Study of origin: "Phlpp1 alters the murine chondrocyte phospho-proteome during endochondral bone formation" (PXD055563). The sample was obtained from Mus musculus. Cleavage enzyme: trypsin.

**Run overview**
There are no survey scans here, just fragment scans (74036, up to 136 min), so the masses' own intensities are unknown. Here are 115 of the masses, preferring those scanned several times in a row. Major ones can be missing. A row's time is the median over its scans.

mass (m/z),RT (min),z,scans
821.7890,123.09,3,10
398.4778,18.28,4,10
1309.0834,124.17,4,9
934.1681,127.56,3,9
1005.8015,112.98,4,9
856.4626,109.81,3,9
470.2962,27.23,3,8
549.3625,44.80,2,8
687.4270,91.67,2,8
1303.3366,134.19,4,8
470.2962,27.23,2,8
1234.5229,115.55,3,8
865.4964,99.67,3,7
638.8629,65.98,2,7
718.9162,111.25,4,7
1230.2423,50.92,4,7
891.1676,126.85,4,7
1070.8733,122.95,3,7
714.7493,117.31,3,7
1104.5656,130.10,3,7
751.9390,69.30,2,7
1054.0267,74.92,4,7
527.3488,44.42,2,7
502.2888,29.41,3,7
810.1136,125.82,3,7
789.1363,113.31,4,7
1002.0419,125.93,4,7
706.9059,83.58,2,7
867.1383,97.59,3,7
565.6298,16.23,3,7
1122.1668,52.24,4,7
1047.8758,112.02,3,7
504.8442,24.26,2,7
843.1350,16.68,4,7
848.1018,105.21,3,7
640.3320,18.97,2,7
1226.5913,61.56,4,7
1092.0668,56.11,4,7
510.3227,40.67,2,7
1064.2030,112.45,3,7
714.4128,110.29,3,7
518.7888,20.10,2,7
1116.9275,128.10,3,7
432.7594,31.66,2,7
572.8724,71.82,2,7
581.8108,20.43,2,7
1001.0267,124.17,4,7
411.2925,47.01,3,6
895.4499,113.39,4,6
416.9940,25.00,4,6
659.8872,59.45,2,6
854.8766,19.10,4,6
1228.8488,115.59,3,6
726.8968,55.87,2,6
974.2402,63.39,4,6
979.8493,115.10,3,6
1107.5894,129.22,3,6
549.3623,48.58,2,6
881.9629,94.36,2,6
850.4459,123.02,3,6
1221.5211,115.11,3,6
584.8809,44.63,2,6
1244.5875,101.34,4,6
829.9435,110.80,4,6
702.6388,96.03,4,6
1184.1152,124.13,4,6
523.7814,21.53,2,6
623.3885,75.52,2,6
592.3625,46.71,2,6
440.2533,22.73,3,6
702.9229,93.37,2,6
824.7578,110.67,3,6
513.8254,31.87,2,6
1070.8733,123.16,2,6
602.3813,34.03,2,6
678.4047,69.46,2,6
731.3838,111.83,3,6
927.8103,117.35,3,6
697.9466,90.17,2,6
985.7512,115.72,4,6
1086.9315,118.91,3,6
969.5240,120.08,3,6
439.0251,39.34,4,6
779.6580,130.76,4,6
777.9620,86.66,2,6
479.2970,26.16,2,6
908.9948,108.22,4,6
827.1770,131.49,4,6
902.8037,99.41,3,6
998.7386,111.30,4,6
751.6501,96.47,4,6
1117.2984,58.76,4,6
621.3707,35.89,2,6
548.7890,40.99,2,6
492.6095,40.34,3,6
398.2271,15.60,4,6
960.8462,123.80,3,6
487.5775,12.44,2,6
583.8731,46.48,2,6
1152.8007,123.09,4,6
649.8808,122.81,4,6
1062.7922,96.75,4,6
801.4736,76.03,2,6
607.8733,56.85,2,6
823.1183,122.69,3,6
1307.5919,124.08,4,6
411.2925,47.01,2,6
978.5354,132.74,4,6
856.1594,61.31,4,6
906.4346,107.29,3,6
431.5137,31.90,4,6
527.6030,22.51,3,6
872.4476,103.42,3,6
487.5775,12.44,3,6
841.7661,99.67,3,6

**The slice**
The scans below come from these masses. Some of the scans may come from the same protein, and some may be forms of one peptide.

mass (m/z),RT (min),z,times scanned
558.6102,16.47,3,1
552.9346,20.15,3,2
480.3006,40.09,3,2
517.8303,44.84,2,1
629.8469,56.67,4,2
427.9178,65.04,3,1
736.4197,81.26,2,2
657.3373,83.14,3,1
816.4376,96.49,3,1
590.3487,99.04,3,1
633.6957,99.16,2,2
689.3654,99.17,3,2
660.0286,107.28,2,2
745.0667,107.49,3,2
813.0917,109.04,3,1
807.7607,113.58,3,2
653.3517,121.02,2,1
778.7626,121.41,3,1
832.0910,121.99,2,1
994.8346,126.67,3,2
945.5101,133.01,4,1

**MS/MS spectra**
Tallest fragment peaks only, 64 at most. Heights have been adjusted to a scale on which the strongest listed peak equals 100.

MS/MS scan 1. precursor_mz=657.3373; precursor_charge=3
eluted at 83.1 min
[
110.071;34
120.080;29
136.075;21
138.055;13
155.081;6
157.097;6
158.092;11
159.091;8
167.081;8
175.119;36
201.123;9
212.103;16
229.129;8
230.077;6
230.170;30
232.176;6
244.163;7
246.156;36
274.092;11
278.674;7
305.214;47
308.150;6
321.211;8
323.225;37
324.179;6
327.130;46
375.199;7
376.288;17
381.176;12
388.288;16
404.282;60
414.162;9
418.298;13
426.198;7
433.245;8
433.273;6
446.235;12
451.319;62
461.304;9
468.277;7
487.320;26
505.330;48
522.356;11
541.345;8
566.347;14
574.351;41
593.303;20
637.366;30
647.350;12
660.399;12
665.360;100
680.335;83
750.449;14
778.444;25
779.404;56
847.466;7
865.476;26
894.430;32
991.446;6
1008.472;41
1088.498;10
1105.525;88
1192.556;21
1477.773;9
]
Best match: [+304.2071]-VTC[+57.0215]ISPNDVSFAEAR
Estimated confidence: 99%
What each peak is: 175.12 y1+; 246.16 y2+; 375.20 y3+; 446.24 y4+; 593.30 y5+; 680.34 y6+; 779.40 y7+; 894.43 y8+; 1008.47 y9+; 1105.53 y10+; 1192.56 y11+; 404.28 b1+; 505.33 b2+; 665.36 b3+; 778.44 b4+; 865.48 b5+; 158.09 y1-NH3+; 229.13 y2-NH3+; 991.45 y9-NH3+; 1088.50 y10-NH3+; 487.32 b2-H2O+; 647.35 b3-H2O+; 847.47 b5-H2O+; 376.29 a1+; 637.37 a3+; 750.45 a4+; 201.12 int(IS); 212.10 int(PN); 230.08 int(ND); 327.13 int(PND); 414.16 int(SPND); 426.20 int(PNDV); 120.08 imm. F; 305.21 tag ion

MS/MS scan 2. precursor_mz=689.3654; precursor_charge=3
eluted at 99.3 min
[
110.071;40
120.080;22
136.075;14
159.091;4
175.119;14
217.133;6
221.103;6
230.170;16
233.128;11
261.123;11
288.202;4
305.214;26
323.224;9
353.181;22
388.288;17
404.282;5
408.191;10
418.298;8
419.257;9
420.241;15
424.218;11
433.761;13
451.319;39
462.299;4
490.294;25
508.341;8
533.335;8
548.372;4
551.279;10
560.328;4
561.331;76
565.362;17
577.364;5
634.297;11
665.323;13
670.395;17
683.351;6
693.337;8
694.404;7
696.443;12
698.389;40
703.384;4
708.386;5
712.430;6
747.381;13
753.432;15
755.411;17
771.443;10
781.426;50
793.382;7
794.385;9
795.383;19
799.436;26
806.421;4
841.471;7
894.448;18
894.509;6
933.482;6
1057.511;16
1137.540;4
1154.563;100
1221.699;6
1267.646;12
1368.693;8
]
Best match: [+304.2071]-NAAHTLPYFLGC[+57.0215]LER
Estimated confidence: 99%
What each peak is: 175.12 y1+; 634.30 y5+; 747.38 y6+; 894.45 y7+; 1057.51 y8+; 1154.56 y9+; 1267.65 y10+; 1368.69 y11+; 419.26 b1+; 490.29 b2+; 561.33 b3+; 698.39 b4+; 799.44 b5+; 1137.54 y9-NH3+; 781.43 b5-H2O+; 894.51 b6-H2O+; 708.39 b10-NH3++; 462.30 a2+; 533.34 a3+; 670.40 a4+; 771.44 a5+; 233.13 int(PY-CO); 261.12 int(PY); 408.19 int(PYF); 110.07 imm. H; 120.08 imm. F; 136.08 imm. Y; 305.21 tag ion

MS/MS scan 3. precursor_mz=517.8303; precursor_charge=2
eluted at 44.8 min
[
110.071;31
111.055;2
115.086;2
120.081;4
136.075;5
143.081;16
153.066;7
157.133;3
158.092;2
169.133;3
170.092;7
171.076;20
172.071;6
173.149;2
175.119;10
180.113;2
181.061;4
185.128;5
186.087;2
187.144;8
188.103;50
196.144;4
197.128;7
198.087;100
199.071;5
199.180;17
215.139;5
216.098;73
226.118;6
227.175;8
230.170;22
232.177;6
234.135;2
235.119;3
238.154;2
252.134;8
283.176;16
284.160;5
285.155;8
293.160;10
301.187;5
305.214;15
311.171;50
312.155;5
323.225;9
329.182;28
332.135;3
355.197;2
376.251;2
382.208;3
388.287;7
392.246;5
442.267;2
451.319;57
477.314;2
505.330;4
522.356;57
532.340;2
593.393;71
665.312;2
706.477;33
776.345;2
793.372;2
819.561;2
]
Best match: NTIIAAK[+304.2071]
Estimated confidence: 50%
Other candidates: NTLLAAK[+304.2071], 50%
I/L variants: identical fragment masses.
What each peak is (first sequence): 451.32 y1+; 522.36 y2+; 593.39 y3+; 706.48 y4+; 819.56 y5+; 216.10 b2+; 329.18 b3+; 442.27 b4+; 505.33 y2-NH3+; 198.09 b2-H2O+; 199.07 b2-NH3+; 311.17 b3-H2O+; 312.16 b3-NH3+; 188.10 a2+; 301.19 a3+; 115.09 int(AA-CO); 143.08 int(AA); 157.13 int(IA-CO); 185.13 int(IA); 187.14 int(TI-CO); 197.13 int(TI-H2O); 199.18 int(II-CO); 215.14 int(TI); 227.18 int(II); 305.21 tag ion

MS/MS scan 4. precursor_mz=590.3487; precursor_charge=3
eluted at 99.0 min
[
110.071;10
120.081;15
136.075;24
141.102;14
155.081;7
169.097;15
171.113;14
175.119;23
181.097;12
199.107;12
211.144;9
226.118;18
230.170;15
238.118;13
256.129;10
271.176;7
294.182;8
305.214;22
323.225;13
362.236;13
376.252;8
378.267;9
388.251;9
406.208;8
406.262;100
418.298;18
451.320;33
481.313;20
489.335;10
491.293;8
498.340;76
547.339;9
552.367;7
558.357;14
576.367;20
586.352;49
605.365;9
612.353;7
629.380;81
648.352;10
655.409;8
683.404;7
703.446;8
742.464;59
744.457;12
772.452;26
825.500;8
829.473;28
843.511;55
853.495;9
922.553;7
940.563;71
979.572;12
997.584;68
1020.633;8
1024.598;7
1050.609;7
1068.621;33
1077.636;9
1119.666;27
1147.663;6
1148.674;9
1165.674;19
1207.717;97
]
Best match: [+304.2071]-TPTPAGPTIMPLIR
Estimated confidence: 99%
What each peak is: 175.12 y1+; 498.34 y4+; 629.38 y5+; 742.46 y6+; 843.51 y7+; 940.56 y8+; 997.58 y9+; 1068.62 y10+; 1165.67 y11+; 406.26 b1+; 772.45 b5+; 829.47 b6+; 271.18 y2-NH3+; 481.31 y4-NH3+; 612.35 y5-NH3+; 825.50 y7-H2O+; 922.55 y8-H2O+; 979.57 y9-H2O+; 1050.61 y10-H2O+; 1147.66 y11-H2O+; 586.35 b3-H2O+; 683.40 b4-H2O+; 378.27 a1+; 576.37 a3+; 744.46 a5+; 141.10 int(PA-CO); 155.08 int(GP); 169.10 int(PA); 171.11 int(PT-CO); 181.10 int(PT-H2O); 199.11 int(PT); 211.14 int(PL); 226.12 int(PAG); 238.12 int(GPT-H2O); 256.13 int(GPT); 305.21 tag ion; 1148.67 y11-H2O+ 13C

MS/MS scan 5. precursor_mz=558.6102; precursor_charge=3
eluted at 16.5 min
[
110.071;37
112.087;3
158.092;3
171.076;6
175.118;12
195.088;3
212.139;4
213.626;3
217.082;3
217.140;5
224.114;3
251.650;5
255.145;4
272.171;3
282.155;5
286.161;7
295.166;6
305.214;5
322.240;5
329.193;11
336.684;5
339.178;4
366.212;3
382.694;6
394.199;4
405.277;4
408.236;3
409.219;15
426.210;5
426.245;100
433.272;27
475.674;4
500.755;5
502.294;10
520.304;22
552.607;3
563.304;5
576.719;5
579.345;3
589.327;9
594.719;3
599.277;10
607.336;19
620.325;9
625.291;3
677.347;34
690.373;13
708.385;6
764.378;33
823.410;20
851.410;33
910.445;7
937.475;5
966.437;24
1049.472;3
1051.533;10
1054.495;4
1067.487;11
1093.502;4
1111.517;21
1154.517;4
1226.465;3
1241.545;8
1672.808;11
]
Best match: [+304.2071]-QSSTDSSGGHPGPR
Estimated confidence: 99%
What each peak is: 175.12 y1+; 272.17 y2+; 329.19 y3+; 426.25 y4+; 213.63 y4++; 563.30 y5+; 282.16 y5++; 620.33 y6+; 677.35 y7+; 339.18 y7++; 764.38 y8+; 382.69 y8++; 851.41 y9+; 426.21 y9++; 966.44 y10+; 1067.49 y11+; 1154.52 y12+; 1241.55 y13+; 433.27 b1+; 520.30 b2+; 607.34 b3+; 708.39 b4+; 823.41 b5+; 910.45 b6+; 1054.50 b8+; 1111.52 b9+; 158.09 y1-NH3+; 255.15 y2-NH3+; 408.24 y4-H2O+; 409.22 y4-NH3+; 1049.47 y11-H2O+; 502.29 b2-H2O+; 589.33 b3-H2O+; 690.37 b4-H2O+; 1093.50 b9-H2O+; 405.28 a1+; 579.35 a3+; 552.61 parent-H2O+++; 195.09 int(GH); 217.08 int(TD); 110.07 imm. H; 112.09 imm. R-NH3; 305.21 tag ion

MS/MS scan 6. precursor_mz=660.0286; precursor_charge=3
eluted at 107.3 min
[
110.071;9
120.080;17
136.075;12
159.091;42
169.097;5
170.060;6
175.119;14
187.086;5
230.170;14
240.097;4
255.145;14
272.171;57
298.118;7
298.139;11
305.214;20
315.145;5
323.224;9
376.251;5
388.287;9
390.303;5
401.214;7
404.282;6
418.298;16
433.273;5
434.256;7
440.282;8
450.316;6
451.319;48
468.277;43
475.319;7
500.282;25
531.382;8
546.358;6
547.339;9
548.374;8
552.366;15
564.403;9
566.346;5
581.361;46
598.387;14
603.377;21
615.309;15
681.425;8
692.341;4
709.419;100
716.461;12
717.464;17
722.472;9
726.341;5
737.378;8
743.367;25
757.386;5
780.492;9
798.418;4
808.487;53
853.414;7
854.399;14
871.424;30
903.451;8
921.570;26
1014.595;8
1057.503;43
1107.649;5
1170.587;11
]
Best match: [+304.2071]-YLQVLWQQDVEPR
Estimated confidence: 99%
What each peak is: 175.12 y1+; 272.17 y2+; 401.21 y3+; 500.28 y4+; 615.31 y5+; 743.37 y6+; 871.42 y7+; 1057.50 y8+; 1170.59 y9+; 468.28 b1+; 581.36 b2+; 709.42 b3+; 808.49 b4+; 921.57 b5+; 1107.65 b6+; 255.15 y2-NH3+; 726.34 y6-NH3+; 853.41 y7-H2O+; 854.40 y7-NH3+; 440.28 a1+; 681.43 a3+; 780.49 a4+; 315.15 int(WQ); 136.08 imm. Y; 159.09 imm. W; 305.21 tag ion

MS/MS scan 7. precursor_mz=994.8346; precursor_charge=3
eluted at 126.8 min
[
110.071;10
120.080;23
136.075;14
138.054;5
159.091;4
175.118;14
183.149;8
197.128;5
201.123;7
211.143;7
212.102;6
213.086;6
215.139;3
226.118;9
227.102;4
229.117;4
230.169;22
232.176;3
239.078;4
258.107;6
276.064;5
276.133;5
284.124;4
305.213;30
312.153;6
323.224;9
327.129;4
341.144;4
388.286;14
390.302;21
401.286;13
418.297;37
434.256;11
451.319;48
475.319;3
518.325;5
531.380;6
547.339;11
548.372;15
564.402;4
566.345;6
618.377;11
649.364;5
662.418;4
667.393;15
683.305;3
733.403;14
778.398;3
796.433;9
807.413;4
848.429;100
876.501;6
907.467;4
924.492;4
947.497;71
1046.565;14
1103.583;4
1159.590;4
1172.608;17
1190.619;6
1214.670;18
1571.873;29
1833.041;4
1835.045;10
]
Best match: [+304.2071]-ELADDVVGSVLDC[+57.0215]FSFQETDK[+304.2071]
Estimated confidence: 99%
What each peak is: 451.32 y1+; 566.35 y2+; 667.39 y3+; 796.43 y4+; 924.49 y5+; 434.26 b1+; 547.34 b2+; 618.38 b3+; 733.40 b4+; 848.43 b5+; 947.50 b6+; 1046.57 b7+; 1103.58 b8+; 1190.62 b9+; 907.47 y5-NH3+; 1172.61 b9-H2O+; 201.12 int(LD-CO); 229.12 int(LD); 258.11 int(QE); 276.06 int(DC[+57.0215]); 276.13 int(FQ); 120.08 imm. F; 305.21 tag ion

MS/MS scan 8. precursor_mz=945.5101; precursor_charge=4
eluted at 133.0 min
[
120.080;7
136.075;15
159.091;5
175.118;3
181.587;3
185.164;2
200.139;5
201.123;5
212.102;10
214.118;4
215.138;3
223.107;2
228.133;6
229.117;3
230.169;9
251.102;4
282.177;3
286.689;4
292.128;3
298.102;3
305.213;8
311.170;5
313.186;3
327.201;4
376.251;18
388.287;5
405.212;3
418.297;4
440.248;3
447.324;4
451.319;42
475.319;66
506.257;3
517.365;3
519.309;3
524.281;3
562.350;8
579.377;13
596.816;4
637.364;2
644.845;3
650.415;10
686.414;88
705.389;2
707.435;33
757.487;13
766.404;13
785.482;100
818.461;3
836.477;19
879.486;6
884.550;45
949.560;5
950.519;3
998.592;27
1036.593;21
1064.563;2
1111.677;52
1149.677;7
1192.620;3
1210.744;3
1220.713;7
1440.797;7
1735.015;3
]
Best match: [+304.2071]-AVPNVVNLVEADYSYWTLGYAISLEGAQK[+304.2071]
Estimated confidence: 99%
What each peak is: 451.32 y1+; 579.38 y2+; 650.42 y3+; 707.44 y4+; 836.48 y5+; 949.56 y6+; 1036.59 y7+; 1149.68 y8+; 1220.71 y9+; 1440.80 y11+; 376.25 b1+; 475.32 b2+; 686.41 b4+; 785.48 b5+; 884.55 b6+; 998.59 b7+; 1111.68 b8+; 1210.74 b9+; 562.35 y2-NH3+; 818.46 y5-H2O+; 447.32 a2+; 757.49 a5+; 200.14 int(NL-CO); 201.12 int(IS); 212.10 int(PN); 214.12 int(NV); 215.14 int(TL); 223.11 int(YS-CO); 228.13 int(NL); 229.12 int(VE); 251.10 int(YS); 292.13 int(GYA); 311.17 int(VPN); 313.19 int(NVV); 327.20 int(VNL); 405.21 int(LGYA); 524.28 int(PNVVN); 637.36 int(PNVVNL); 136.08 imm. Y; 159.09 imm. W; 305.21 tag ion

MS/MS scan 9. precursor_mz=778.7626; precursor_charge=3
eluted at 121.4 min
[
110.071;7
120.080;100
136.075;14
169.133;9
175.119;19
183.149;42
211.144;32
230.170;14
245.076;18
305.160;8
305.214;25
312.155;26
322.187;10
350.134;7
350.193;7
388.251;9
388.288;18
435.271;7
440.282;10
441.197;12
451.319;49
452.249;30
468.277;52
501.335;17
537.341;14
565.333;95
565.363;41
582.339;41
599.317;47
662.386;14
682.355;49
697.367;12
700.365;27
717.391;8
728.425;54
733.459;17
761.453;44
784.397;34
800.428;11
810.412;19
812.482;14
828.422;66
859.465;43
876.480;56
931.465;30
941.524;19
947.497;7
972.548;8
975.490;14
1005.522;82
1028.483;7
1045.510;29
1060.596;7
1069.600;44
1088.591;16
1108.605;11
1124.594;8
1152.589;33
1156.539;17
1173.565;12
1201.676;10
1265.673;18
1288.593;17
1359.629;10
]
Best match: [+304.2071]-M[+15.9949]LPVDEFLPIMYNK[+304.2071]
Estimated confidence: 99%
What each peak is: 451.32 y1+; 565.36 y2+; 728.43 y3+; 859.47 y4+; 972.55 y5+; 1069.60 y6+; 452.25 b1+; 565.33 b2+; 662.39 b3+; 761.45 b4+; 876.48 b5+; 1005.52 b6+; 1152.59 b7+; 1265.67 b8+; 501.34 b2-CH4SO+; 812.48 b5-CH4SO+; 941.52 b6-CH4SO+; 1088.59 b7-CH4SO+; 1201.68 b8-CH4SO+; 537.34 a2+; 733.46 a4+; 1124.59 a7+; 183.15 int(LP-CO); 211.14 int(LP); 245.08 int(DE); 312.16 int(PVD); 441.20 int(PVDE); 120.08 imm. F; 136.08 imm. Y; 305.21 tag ion
Probable co-eluting peptide: [+304.2071]-YMTQFADQNFSDFLFR, charge 3, m/z 778.71; its peaks: 175.12 y1+; 322.19 y2+; 435.27 y3+; 582.34 y4+; 599.32 b2+; 697.37 y5+; 700.37 b3+; 784.40 y6+; 828.42 b4+; 931.47 y7+; 975.49 b5+; 1045.51 y8+; 1173.57 y9+; 1288.59 y10+; 1359.63 y11+

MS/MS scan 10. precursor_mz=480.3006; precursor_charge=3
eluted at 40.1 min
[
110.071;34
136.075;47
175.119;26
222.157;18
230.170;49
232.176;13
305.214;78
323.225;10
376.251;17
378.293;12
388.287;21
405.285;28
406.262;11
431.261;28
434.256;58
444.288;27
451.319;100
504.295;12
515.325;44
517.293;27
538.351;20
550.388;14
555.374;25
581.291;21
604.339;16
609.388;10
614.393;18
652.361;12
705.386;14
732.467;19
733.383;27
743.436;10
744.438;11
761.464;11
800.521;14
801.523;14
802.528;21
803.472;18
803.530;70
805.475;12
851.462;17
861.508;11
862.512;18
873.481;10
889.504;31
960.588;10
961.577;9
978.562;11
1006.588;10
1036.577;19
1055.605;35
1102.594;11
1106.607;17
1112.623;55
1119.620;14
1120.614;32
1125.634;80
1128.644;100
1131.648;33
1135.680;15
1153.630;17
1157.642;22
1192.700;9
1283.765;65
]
Best match: [+304.2071]-RAVEEVK[+304.2071]
Estimated confidence: 90%
What each peak is: 451.32 y1+; 550.39 y2+; 978.56 y6+; 889.50 b5+; 515.33 b2-NH3+; 614.39 b3-NH3+; 743.44 b4-NH3+; 861.51 a5+; 305.21 tag ion

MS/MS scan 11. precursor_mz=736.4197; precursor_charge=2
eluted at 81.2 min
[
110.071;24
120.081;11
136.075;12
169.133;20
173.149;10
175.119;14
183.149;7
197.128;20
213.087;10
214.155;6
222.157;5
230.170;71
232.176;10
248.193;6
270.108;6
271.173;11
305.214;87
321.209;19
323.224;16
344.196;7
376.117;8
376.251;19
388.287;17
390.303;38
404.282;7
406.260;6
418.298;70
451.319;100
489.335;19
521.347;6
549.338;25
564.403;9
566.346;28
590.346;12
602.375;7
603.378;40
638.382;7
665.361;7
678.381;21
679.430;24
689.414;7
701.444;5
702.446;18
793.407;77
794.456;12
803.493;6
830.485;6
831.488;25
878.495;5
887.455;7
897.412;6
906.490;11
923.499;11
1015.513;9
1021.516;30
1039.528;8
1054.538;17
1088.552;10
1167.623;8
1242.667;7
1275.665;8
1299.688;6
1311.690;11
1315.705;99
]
Best match: [+304.2071]-LMEDIDK[+304.2071]
Estimated confidence: 99%
What each peak is: 451.32 y1+; 566.35 y2+; 679.43 y3+; 794.46 y4+; 923.50 y5+; 1054.54 y6+; 418.30 b1+; 549.34 b2+; 678.38 b3+; 793.41 b4+; 906.49 b5+; 1021.52 b6+; 390.30 a1+; 521.35 a2+; 878.50 a5+; 376.12 int(MED); 305.21 tag ion

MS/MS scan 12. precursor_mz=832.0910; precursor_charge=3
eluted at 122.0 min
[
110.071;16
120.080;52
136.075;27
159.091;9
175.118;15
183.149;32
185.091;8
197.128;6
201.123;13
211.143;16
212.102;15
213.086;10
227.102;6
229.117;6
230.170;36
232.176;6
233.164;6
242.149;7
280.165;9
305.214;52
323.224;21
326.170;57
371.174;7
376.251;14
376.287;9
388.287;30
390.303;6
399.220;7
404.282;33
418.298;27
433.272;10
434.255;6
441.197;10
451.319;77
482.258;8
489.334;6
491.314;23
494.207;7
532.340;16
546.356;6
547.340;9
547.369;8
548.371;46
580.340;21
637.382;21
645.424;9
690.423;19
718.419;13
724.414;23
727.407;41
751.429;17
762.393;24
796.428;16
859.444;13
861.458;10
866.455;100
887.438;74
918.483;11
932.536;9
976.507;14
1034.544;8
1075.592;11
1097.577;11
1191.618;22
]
Best match: [+304.2071]-AGFFC[+57.0215]PIC[+57.0215]SLFYSGEK[+304.2071] isolated at M+3
Estimated confidence: 90%
What each peak is: 451.32 y1+; 637.38 y3+; 724.41 y4+; 1034.54 y6+; 376.25 b1+; 433.27 b2+; 580.34 b3+; 727.41 b4+; 887.44 b5+; 1097.58 b7+; 859.44 a5+; 371.17 int(C[+57.0215]PI); 120.08 imm. F; 136.08 imm. Y; 305.21 tag ion

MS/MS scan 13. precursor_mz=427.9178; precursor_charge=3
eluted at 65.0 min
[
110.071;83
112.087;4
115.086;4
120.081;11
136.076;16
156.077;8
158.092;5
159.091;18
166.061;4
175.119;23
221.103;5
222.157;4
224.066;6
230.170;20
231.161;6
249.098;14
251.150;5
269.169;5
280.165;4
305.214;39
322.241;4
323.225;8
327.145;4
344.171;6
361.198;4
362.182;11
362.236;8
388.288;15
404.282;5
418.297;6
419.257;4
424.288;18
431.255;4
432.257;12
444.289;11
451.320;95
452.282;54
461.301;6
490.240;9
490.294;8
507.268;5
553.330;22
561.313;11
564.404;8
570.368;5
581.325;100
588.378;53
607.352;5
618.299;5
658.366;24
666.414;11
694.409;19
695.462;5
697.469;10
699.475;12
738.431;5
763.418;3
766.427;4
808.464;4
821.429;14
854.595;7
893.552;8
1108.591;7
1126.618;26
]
Best match: [+304.2071]-RYPSLWR
Estimated confidence: 90%
What each peak is: 175.12 y1+; 361.20 y2+; 561.31 y4+; 658.37 y5+; 821.43 y6+; 231.16 b1++; 808.46 b4+; 158.09 y1-NH3+; 344.17 y2-NH3+; 607.35 b2-NH3+; 112.09 imm. R-NH3; 136.08 imm. Y; 159.09 imm. W; 305.21 tag ion

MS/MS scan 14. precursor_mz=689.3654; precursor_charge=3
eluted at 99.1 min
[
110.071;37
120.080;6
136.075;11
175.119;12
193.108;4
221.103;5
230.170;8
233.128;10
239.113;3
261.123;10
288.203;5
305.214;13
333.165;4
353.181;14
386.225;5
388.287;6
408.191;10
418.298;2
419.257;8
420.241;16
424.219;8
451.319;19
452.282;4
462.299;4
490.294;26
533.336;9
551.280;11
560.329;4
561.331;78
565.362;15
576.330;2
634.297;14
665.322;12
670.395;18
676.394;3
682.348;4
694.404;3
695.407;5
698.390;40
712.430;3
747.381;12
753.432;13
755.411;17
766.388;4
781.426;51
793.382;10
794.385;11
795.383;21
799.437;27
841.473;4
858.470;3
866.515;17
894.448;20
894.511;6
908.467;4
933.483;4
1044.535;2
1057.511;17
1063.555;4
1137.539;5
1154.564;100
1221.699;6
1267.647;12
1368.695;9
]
Same precursor as scan 2 and at about the same time. Shared peaks include scan 2's y1+, y5+, y6+, y7+, y8+, y9+, y10+ and y11+.
Best match: [+304.2071]-NAAHTLPYFLGC[+57.0215]LER
Estimated confidence: 99%
What each peak is: 175.12 y1+; 634.30 y5+; 747.38 y6+; 894.45 y7+; 1057.51 y8+; 1154.56 y9+; 1267.65 y10+; 1368.70 y11+; 419.26 b1+; 490.29 b2+; 561.33 b3+; 698.39 b4+; 799.44 b5+; 1137.54 y9-NH3+; 781.43 b5-H2O+; 894.51 b6-H2O+; 462.30 a2+; 533.34 a3+; 670.40 a4+; 221.10 int(HT-H2O); 233.13 int(PY-CO); 239.11 int(HT); 261.12 int(PY); 408.19 int(PYF); 110.07 imm. H; 120.08 imm. F; 136.08 imm. Y; 305.21 tag ion

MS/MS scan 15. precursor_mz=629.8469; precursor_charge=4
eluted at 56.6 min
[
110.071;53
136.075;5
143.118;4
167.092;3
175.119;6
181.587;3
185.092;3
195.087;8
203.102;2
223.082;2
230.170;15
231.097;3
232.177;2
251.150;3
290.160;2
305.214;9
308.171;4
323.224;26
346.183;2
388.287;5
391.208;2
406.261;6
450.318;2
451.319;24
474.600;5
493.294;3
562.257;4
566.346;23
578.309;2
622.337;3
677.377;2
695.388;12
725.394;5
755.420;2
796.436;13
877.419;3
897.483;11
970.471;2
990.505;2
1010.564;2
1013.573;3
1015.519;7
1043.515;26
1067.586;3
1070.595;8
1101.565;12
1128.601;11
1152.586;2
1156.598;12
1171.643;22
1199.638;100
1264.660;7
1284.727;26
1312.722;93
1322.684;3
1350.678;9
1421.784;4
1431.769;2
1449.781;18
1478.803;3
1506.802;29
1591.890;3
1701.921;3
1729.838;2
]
Best match: unidentified

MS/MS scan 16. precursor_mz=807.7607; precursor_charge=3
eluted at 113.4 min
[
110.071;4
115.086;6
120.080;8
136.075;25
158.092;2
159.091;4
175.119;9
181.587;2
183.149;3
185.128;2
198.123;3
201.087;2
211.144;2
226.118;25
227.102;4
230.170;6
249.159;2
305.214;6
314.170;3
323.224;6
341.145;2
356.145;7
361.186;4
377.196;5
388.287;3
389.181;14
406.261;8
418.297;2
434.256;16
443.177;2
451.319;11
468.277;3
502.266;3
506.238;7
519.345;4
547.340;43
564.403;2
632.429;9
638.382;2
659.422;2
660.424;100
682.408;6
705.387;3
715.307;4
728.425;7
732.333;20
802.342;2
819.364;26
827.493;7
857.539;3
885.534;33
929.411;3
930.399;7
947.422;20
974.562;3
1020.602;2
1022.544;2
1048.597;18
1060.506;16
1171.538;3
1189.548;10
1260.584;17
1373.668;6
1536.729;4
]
Best match: [+304.2071]-ELIPQYLAELQSPEEMAR
Estimated confidence: 99%
What each peak is: 175.12 y1+; 377.20 y3+; 506.24 y4+; 732.33 y6+; 819.36 y7+; 947.42 y8+; 1060.51 y9+; 1189.55 y10+; 1260.58 y11+; 1373.67 y12+; 1536.73 y13+; 434.26 b1+; 547.34 b2+; 660.42 b3+; 885.53 b5+; 1048.60 b6+; 158.09 y1-NH3+; 715.31 y6-NH3+; 802.34 y7-NH3+; 929.41 y8-H2O+; 930.40 y8-NH3+; 1171.54 y10-H2O+; 406.26 a1+; 519.35 a2+; 632.43 a3+; 857.54 a5+; 1020.60 a6+; 183.15 int(IP-CO); 185.13 int(LA); 198.12 int(PQ-CO); 201.09 int(AE); 211.14 int(IP); 226.12 int(PQ); 227.10 int(PE); 314.17 int(LAE); 356.15 int(PEE); 389.18 int(PQY); 443.18 int(SPEE); 502.27 int(IPQY); 136.08 imm. Y; 305.21 tag ion

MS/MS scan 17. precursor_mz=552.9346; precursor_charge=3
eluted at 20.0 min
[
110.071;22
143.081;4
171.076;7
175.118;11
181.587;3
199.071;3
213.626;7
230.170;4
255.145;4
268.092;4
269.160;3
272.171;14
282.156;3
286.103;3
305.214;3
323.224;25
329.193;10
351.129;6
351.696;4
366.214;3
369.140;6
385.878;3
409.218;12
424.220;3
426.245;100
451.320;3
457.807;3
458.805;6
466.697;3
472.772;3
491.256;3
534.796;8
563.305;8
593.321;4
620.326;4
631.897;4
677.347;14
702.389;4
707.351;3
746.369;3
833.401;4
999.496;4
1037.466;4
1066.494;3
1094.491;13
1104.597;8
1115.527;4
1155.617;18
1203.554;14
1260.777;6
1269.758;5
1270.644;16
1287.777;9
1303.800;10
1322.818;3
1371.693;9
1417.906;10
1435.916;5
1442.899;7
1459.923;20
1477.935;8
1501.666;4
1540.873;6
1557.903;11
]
Relative to scan 5, the neutral mass is about 17.03 Da lighter. Shared peaks include that scan's y2+, y3+, y4+, y4++, y5+, y5++, y6+ and y7+. Shifted by that mass: scan 5's b8+ to 1037.47, b9+ to 1094.49.
Best match: [+304.2071]-Q[-17.0265]SSTDSSGGHPGPR
Estimated confidence: 70%
What each peak is: 175.12 y1+; 272.17 y2+; 329.19 y3+; 426.25 y4+; 213.63 y4++; 563.31 y5+; 282.16 y5++; 620.33 y6+; 677.35 y7+; 1037.47 b8+; 1094.49 b9+; 255.15 y2-NH3+; 409.22 y4-NH3+; 746.37 y8-H2O+; 833.40 y9-H2O+; 1066.49 a9+; 110.07 imm. H; 305.21 tag ion

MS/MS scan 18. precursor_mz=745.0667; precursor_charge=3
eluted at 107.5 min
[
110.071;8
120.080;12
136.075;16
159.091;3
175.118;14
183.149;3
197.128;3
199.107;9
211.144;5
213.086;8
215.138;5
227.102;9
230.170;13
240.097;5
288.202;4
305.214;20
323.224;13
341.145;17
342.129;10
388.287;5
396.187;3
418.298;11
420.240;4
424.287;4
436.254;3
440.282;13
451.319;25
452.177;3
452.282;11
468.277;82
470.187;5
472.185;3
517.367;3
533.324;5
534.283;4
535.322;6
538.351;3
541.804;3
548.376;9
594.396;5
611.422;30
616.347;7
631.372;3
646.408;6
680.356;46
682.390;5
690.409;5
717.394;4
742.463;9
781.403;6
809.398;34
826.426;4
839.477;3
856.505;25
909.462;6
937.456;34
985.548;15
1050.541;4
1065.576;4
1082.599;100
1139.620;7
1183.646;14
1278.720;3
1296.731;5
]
Best match: [+304.2071]-YPDEQLTPENMPLILR
Estimated confidence: 99%
What each peak is: 175.12 y1+; 288.20 y2+; 611.42 y5+; 742.46 y6+; 856.51 y7+; 985.55 y8+; 1082.60 y9+; 541.80 y9++; 1183.65 y10+; 1296.73 y11+; 468.28 b1+; 680.36 b3+; 809.40 b4+; 937.46 b5+; 1050.54 b6+; 594.40 y5-NH3+; 839.48 y7-NH3+; 420.24 y7-NH3++; 1065.58 y9-NH3+; 1278.72 y11-H2O+; 826.43 y14-NH3++; 440.28 a1+; 781.40 a4+; 909.46 a5+; 183.15 int(PL-CO); 197.13 int(LT-H2O); 199.11 int(TP); 211.14 int(PL); 213.09 int(PD); 215.14 int(LT); 227.10 int(PE); 341.15 int(PEN); 342.13 int(PDE); 470.19 int(PDEQ); 472.19 int(PENM); 136.08 imm. Y; 305.21 tag ion

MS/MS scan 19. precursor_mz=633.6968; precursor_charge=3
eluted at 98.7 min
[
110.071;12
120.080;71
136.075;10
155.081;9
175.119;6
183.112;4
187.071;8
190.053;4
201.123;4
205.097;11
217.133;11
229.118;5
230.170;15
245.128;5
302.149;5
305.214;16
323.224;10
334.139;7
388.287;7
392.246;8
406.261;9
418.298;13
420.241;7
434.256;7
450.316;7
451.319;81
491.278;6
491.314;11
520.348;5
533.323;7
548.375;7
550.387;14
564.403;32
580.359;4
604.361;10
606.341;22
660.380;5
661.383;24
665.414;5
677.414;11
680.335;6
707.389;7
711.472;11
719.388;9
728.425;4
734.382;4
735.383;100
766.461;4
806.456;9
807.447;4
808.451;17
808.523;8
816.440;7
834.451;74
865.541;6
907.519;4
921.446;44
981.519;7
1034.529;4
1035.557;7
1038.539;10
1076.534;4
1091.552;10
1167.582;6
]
Best match: [+304.2071]-EGIDSDIGPFIK[+304.2071]
Estimated confidence: 99%
What each peak is: 451.32 y1+; 564.40 y2+; 711.47 y3+; 808.52 y4+; 865.54 y5+; 434.26 b1+; 491.28 b2+; 604.36 b3+; 719.39 b4+; 921.45 b6+; 1034.53 b7+; 1091.55 b8+; 406.26 a1+; 302.15 int(GPF); 120.08 imm. F; 305.21 tag ion

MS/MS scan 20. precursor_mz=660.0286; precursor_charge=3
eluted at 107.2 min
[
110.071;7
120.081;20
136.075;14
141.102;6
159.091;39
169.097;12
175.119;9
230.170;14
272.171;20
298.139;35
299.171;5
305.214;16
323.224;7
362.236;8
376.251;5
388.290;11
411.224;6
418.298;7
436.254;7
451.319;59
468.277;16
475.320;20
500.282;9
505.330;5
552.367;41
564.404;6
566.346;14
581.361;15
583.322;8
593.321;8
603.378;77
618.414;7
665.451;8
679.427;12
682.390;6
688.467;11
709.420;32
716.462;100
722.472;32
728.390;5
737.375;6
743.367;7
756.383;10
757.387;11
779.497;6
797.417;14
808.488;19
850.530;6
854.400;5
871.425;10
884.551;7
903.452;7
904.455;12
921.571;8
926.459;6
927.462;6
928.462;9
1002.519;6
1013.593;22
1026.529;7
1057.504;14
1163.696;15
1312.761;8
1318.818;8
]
The same precursor as scan 6 and at about the same time. Shared peaks include scan 6's b4+, b5+, y1+, y2+, y4+, y6+, y7+ and y8+.
Best match: [+304.2071]-YLQVLWQQDVEPR
Estimated confidence: 99%
What each peak is: 175.12 y1+; 272.17 y2+; 500.28 y4+; 743.37 y6+; 871.43 y7+; 1057.50 y8+; 468.28 b1+; 581.36 b2+; 709.42 b3+; 808.49 b4+; 921.57 b5+; 854.40 y7-NH3+; 136.08 imm. Y; 159.09 imm. W; 305.21 tag ion
Probable co-eluting peptide: [+304.2071]-MFVDEVVTGQEC[+57.0215]GVVLDK[+304.2071], charge 4, m/z 659.10; its peaks: 451.32 y1+; 566.35 y2+; 583.32 b2+; 679.43 y3+; 682.39 b3+; 797.42 b4+; 926.46 b5+

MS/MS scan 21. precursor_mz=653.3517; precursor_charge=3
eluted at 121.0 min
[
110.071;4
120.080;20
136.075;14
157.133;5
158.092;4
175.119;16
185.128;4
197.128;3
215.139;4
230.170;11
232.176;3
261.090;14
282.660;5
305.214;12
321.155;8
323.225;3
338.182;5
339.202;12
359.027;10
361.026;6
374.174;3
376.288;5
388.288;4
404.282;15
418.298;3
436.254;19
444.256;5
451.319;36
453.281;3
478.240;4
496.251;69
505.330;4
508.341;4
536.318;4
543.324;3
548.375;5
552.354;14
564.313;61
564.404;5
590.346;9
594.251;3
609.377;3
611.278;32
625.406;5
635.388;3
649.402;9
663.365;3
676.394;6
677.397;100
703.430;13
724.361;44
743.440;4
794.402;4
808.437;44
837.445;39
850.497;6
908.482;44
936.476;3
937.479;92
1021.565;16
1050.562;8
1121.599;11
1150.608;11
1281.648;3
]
Best match: [+304.2071]-MQLMELAILN[+0.9840]GTYR
Estimated confidence: 99%
What each peak is: 175.12 y1+; 338.18 y2+; 496.25 y4+; 611.28 y5+; 724.36 y6+; 837.45 y7+; 908.48 y8+; 1021.57 y9+; 1150.61 y10+; 1281.65 y11+; 436.25 b1+; 564.31 b2+; 677.40 b3+; 808.44 b4+; 937.48 b5+; 1050.56 b6+; 1121.60 b7+; 158.09 y1-NH3+; 321.16 y2-NH3+; 478.24 y4-H2O+; 594.25 y5-NH3+; 536.32 a2+; 649.40 a3+; 157.13 int(LA-CO); 185.13 int(LA); 261.09 int(ME); 374.17 int(LME); 136.08 imm. Y; 305.21 tag ion

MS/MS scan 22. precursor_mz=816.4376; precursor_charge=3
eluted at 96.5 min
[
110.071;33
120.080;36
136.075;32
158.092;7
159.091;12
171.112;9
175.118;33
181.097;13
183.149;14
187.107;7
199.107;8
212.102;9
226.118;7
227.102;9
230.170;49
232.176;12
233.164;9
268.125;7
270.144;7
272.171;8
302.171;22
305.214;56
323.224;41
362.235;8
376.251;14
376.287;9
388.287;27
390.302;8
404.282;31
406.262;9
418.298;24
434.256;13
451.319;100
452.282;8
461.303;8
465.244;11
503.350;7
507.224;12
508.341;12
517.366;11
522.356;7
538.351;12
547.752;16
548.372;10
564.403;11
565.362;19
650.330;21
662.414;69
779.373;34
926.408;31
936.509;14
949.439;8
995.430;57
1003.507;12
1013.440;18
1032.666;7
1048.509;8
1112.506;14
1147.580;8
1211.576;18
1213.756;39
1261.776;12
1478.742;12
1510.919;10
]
Best match: [+304.2071]-ESEEM[+15.9949]SVVFISNLPNK[+304.2071]
Estimated confidence: 99%
What each peak is: 451.32 y1+; 565.36 y2+; 662.41 y3+; 434.26 b1+; 650.33 b3+; 779.37 b4+; 926.41 b5+; 1013.44 b6+; 1112.51 b7+; 1211.58 b8+; 949.44 b6-CH4SO+; 995.43 b6-H2O+; 1048.51 b7-CH4SO+; 1147.58 b8-CH4SO+; 406.26 a1+; 120.08 imm. F; 305.21 tag ion

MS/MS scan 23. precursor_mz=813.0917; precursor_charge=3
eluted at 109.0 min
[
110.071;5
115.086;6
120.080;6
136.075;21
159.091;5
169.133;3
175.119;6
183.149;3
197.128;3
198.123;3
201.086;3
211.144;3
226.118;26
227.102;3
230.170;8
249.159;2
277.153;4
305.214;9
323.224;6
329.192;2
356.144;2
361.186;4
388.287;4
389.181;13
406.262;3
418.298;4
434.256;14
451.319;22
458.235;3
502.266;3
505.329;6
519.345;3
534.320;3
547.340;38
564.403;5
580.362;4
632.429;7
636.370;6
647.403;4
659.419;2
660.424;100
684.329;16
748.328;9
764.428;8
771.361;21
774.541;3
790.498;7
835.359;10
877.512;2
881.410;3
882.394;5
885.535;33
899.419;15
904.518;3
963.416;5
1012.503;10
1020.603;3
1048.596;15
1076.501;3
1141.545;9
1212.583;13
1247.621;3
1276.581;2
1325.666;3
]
Relative to scan 16, this peptide measures about 15.99 Da heavier. Recurring here: scan 16's b1+, b2+, b3+, b5+, b6+ and y1+. Moved by the same mass: scan 16's y6+ to 748.33, y7+ to 835.36, y8+ to 963.42, y9+ to 1076.50, y11+ to 1276.58.
Best match: [+304.2071]-ELIPQYLAELQSPEEM[+15.9949]AR
Estimated confidence: 99%
What each peak is: 175.12 y1+; 748.33 y6+; 835.36 y7+; 963.42 y8+; 1076.50 y9+; 1276.58 y11+; 434.26 b1+; 547.34 b2+; 660.42 b3+; 885.54 b5+; 1048.60 b6+; 329.19 y3-CH4SO+; 458.24 y4-CH4SO+; 684.33 y6-CH4SO+; 771.36 y7-CH4SO+; 899.42 y8-CH4SO+; 1012.50 y9-CH4SO+; 1141.55 y10-CH4SO+; 1212.58 y11-CH4SO+; 1325.67 y12-CH4SO+; 406.26 a1+; 519.35 a2+; 632.43 a3+; 1020.60 a6+; 183.15 int(IP-CO); 198.12 int(PQ-CO); 201.09 int(AE); 211.14 int(IP); 226.12 int(PQ); 227.10 int(PE); 249.16 int(YL-CO); 277.15 int(YL); 356.14 int(PEE); 389.18 int(PQY); 502.27 int(IPQY); 136.08 imm. Y; 305.21 tag ion

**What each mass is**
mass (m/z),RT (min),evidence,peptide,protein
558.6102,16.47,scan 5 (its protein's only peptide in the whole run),[+304.2071]-QSSTDSSGGHPGPR,Wwtr1 (rests on one peptide)
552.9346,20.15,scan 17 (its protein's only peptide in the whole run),[+304.2071]-Q[-17.0265]SSTDSSGGHPGPR (uncertain),"Wwtr1, if the peptide is right (rests on one peptide)"
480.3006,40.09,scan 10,[+304.2071]-RAVEEVK[+304.2071],Qki (or a close relative)
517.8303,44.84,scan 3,NTIIAAK[+304.2071] (I or L uncertain),Mthfd2 (or a close relative)
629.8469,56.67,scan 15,unassigned,-
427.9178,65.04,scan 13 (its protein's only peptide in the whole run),[+304.2071]-RYPSLWR,Smarcb1 (rests on one peptide)
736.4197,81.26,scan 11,[+304.2071]-LMEDIDK[+304.2071],Colgalt2
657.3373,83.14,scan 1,[+304.2071]-VTC[+57.0215]ISPNDVSFAEAR,Tbcd
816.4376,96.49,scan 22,[+304.2071]-ESEEM[+15.9949]SVVFISNLPNK[+304.2071],Znf638
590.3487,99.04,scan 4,[+304.2071]-TPTPAGPTIMPLIR,Qki
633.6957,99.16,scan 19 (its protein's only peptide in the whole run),[+304.2071]-EGIDSDIGPFIK[+304.2071],Jak1 (rests on one peptide)
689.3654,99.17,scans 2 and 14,[+304.2071]-NAAHTLPYFLGC[+57.0215]LER,Colgalt2
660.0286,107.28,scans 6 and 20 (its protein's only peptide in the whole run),[+304.2071]-YLQVLWQQDVEPR,Ankrd54 (rests on one peptide)
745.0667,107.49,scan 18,[+304.2071]-YPDEQLTPENMPLILR,Znf638
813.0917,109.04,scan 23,[+304.2071]-ELIPQYLAELQSPEEM[+15.9949]AR,Tbcd
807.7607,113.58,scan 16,[+304.2071]-ELIPQYLAELQSPEEMAR,Tbcd
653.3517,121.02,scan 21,[+304.2071]-MQLMELAILN[+0.9840]GTYR,Qki
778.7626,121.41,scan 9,[+304.2071]-M[+15.9949]LPVDEFLPIMYNK[+304.2071],Colgalt2
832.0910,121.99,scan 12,[+304.2071]-AGFFC[+57.0215]PIC[+57.0215]SLFYSGEK[+304.2071] isolated at M+3,Znf638
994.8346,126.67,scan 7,[+304.2071]-ELADDVVGSVLDC[+57.0215]FSFQETDK[+304.2071],Tbcd
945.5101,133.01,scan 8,[+304.2071]-AVPNVVNLVEADYSYWTLGYAISLEGAQK[+304.2071],Colgalt2

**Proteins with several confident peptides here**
- Scans 1, 7, 16 and 23: 3 peptides of Tubulin-specific chaperone D (Tbcd, Q8BYA0). These scans cover residues 396-416, 757-774 and 803-817 of its 1196 residues.
- Scans 2, 8, 9, 11 and 14: 4 peptides of Procollagen galactosyltransferase 2 (Colgalt2, Q6NVG7). These scans cover residues 62-76, 451-457, 480-508 and 518-531 of its 625 residues.
- Scans 4, 10 and 21: 3 peptides of KH domain-containing RNA-binding protein QKI (Qki, Q9QYS9). These scans cover residues 170-176, 192-205 and 243-256 of its 341 residues. 1 of the peptides could also come from a close relative.
- Scans 12, 18 and 22: 3 peptides of Zinc finger protein 638 (Znf638, Q61464). These scans cover residues 160-175, 897-912 and 1908-1923 of its 1960 residues.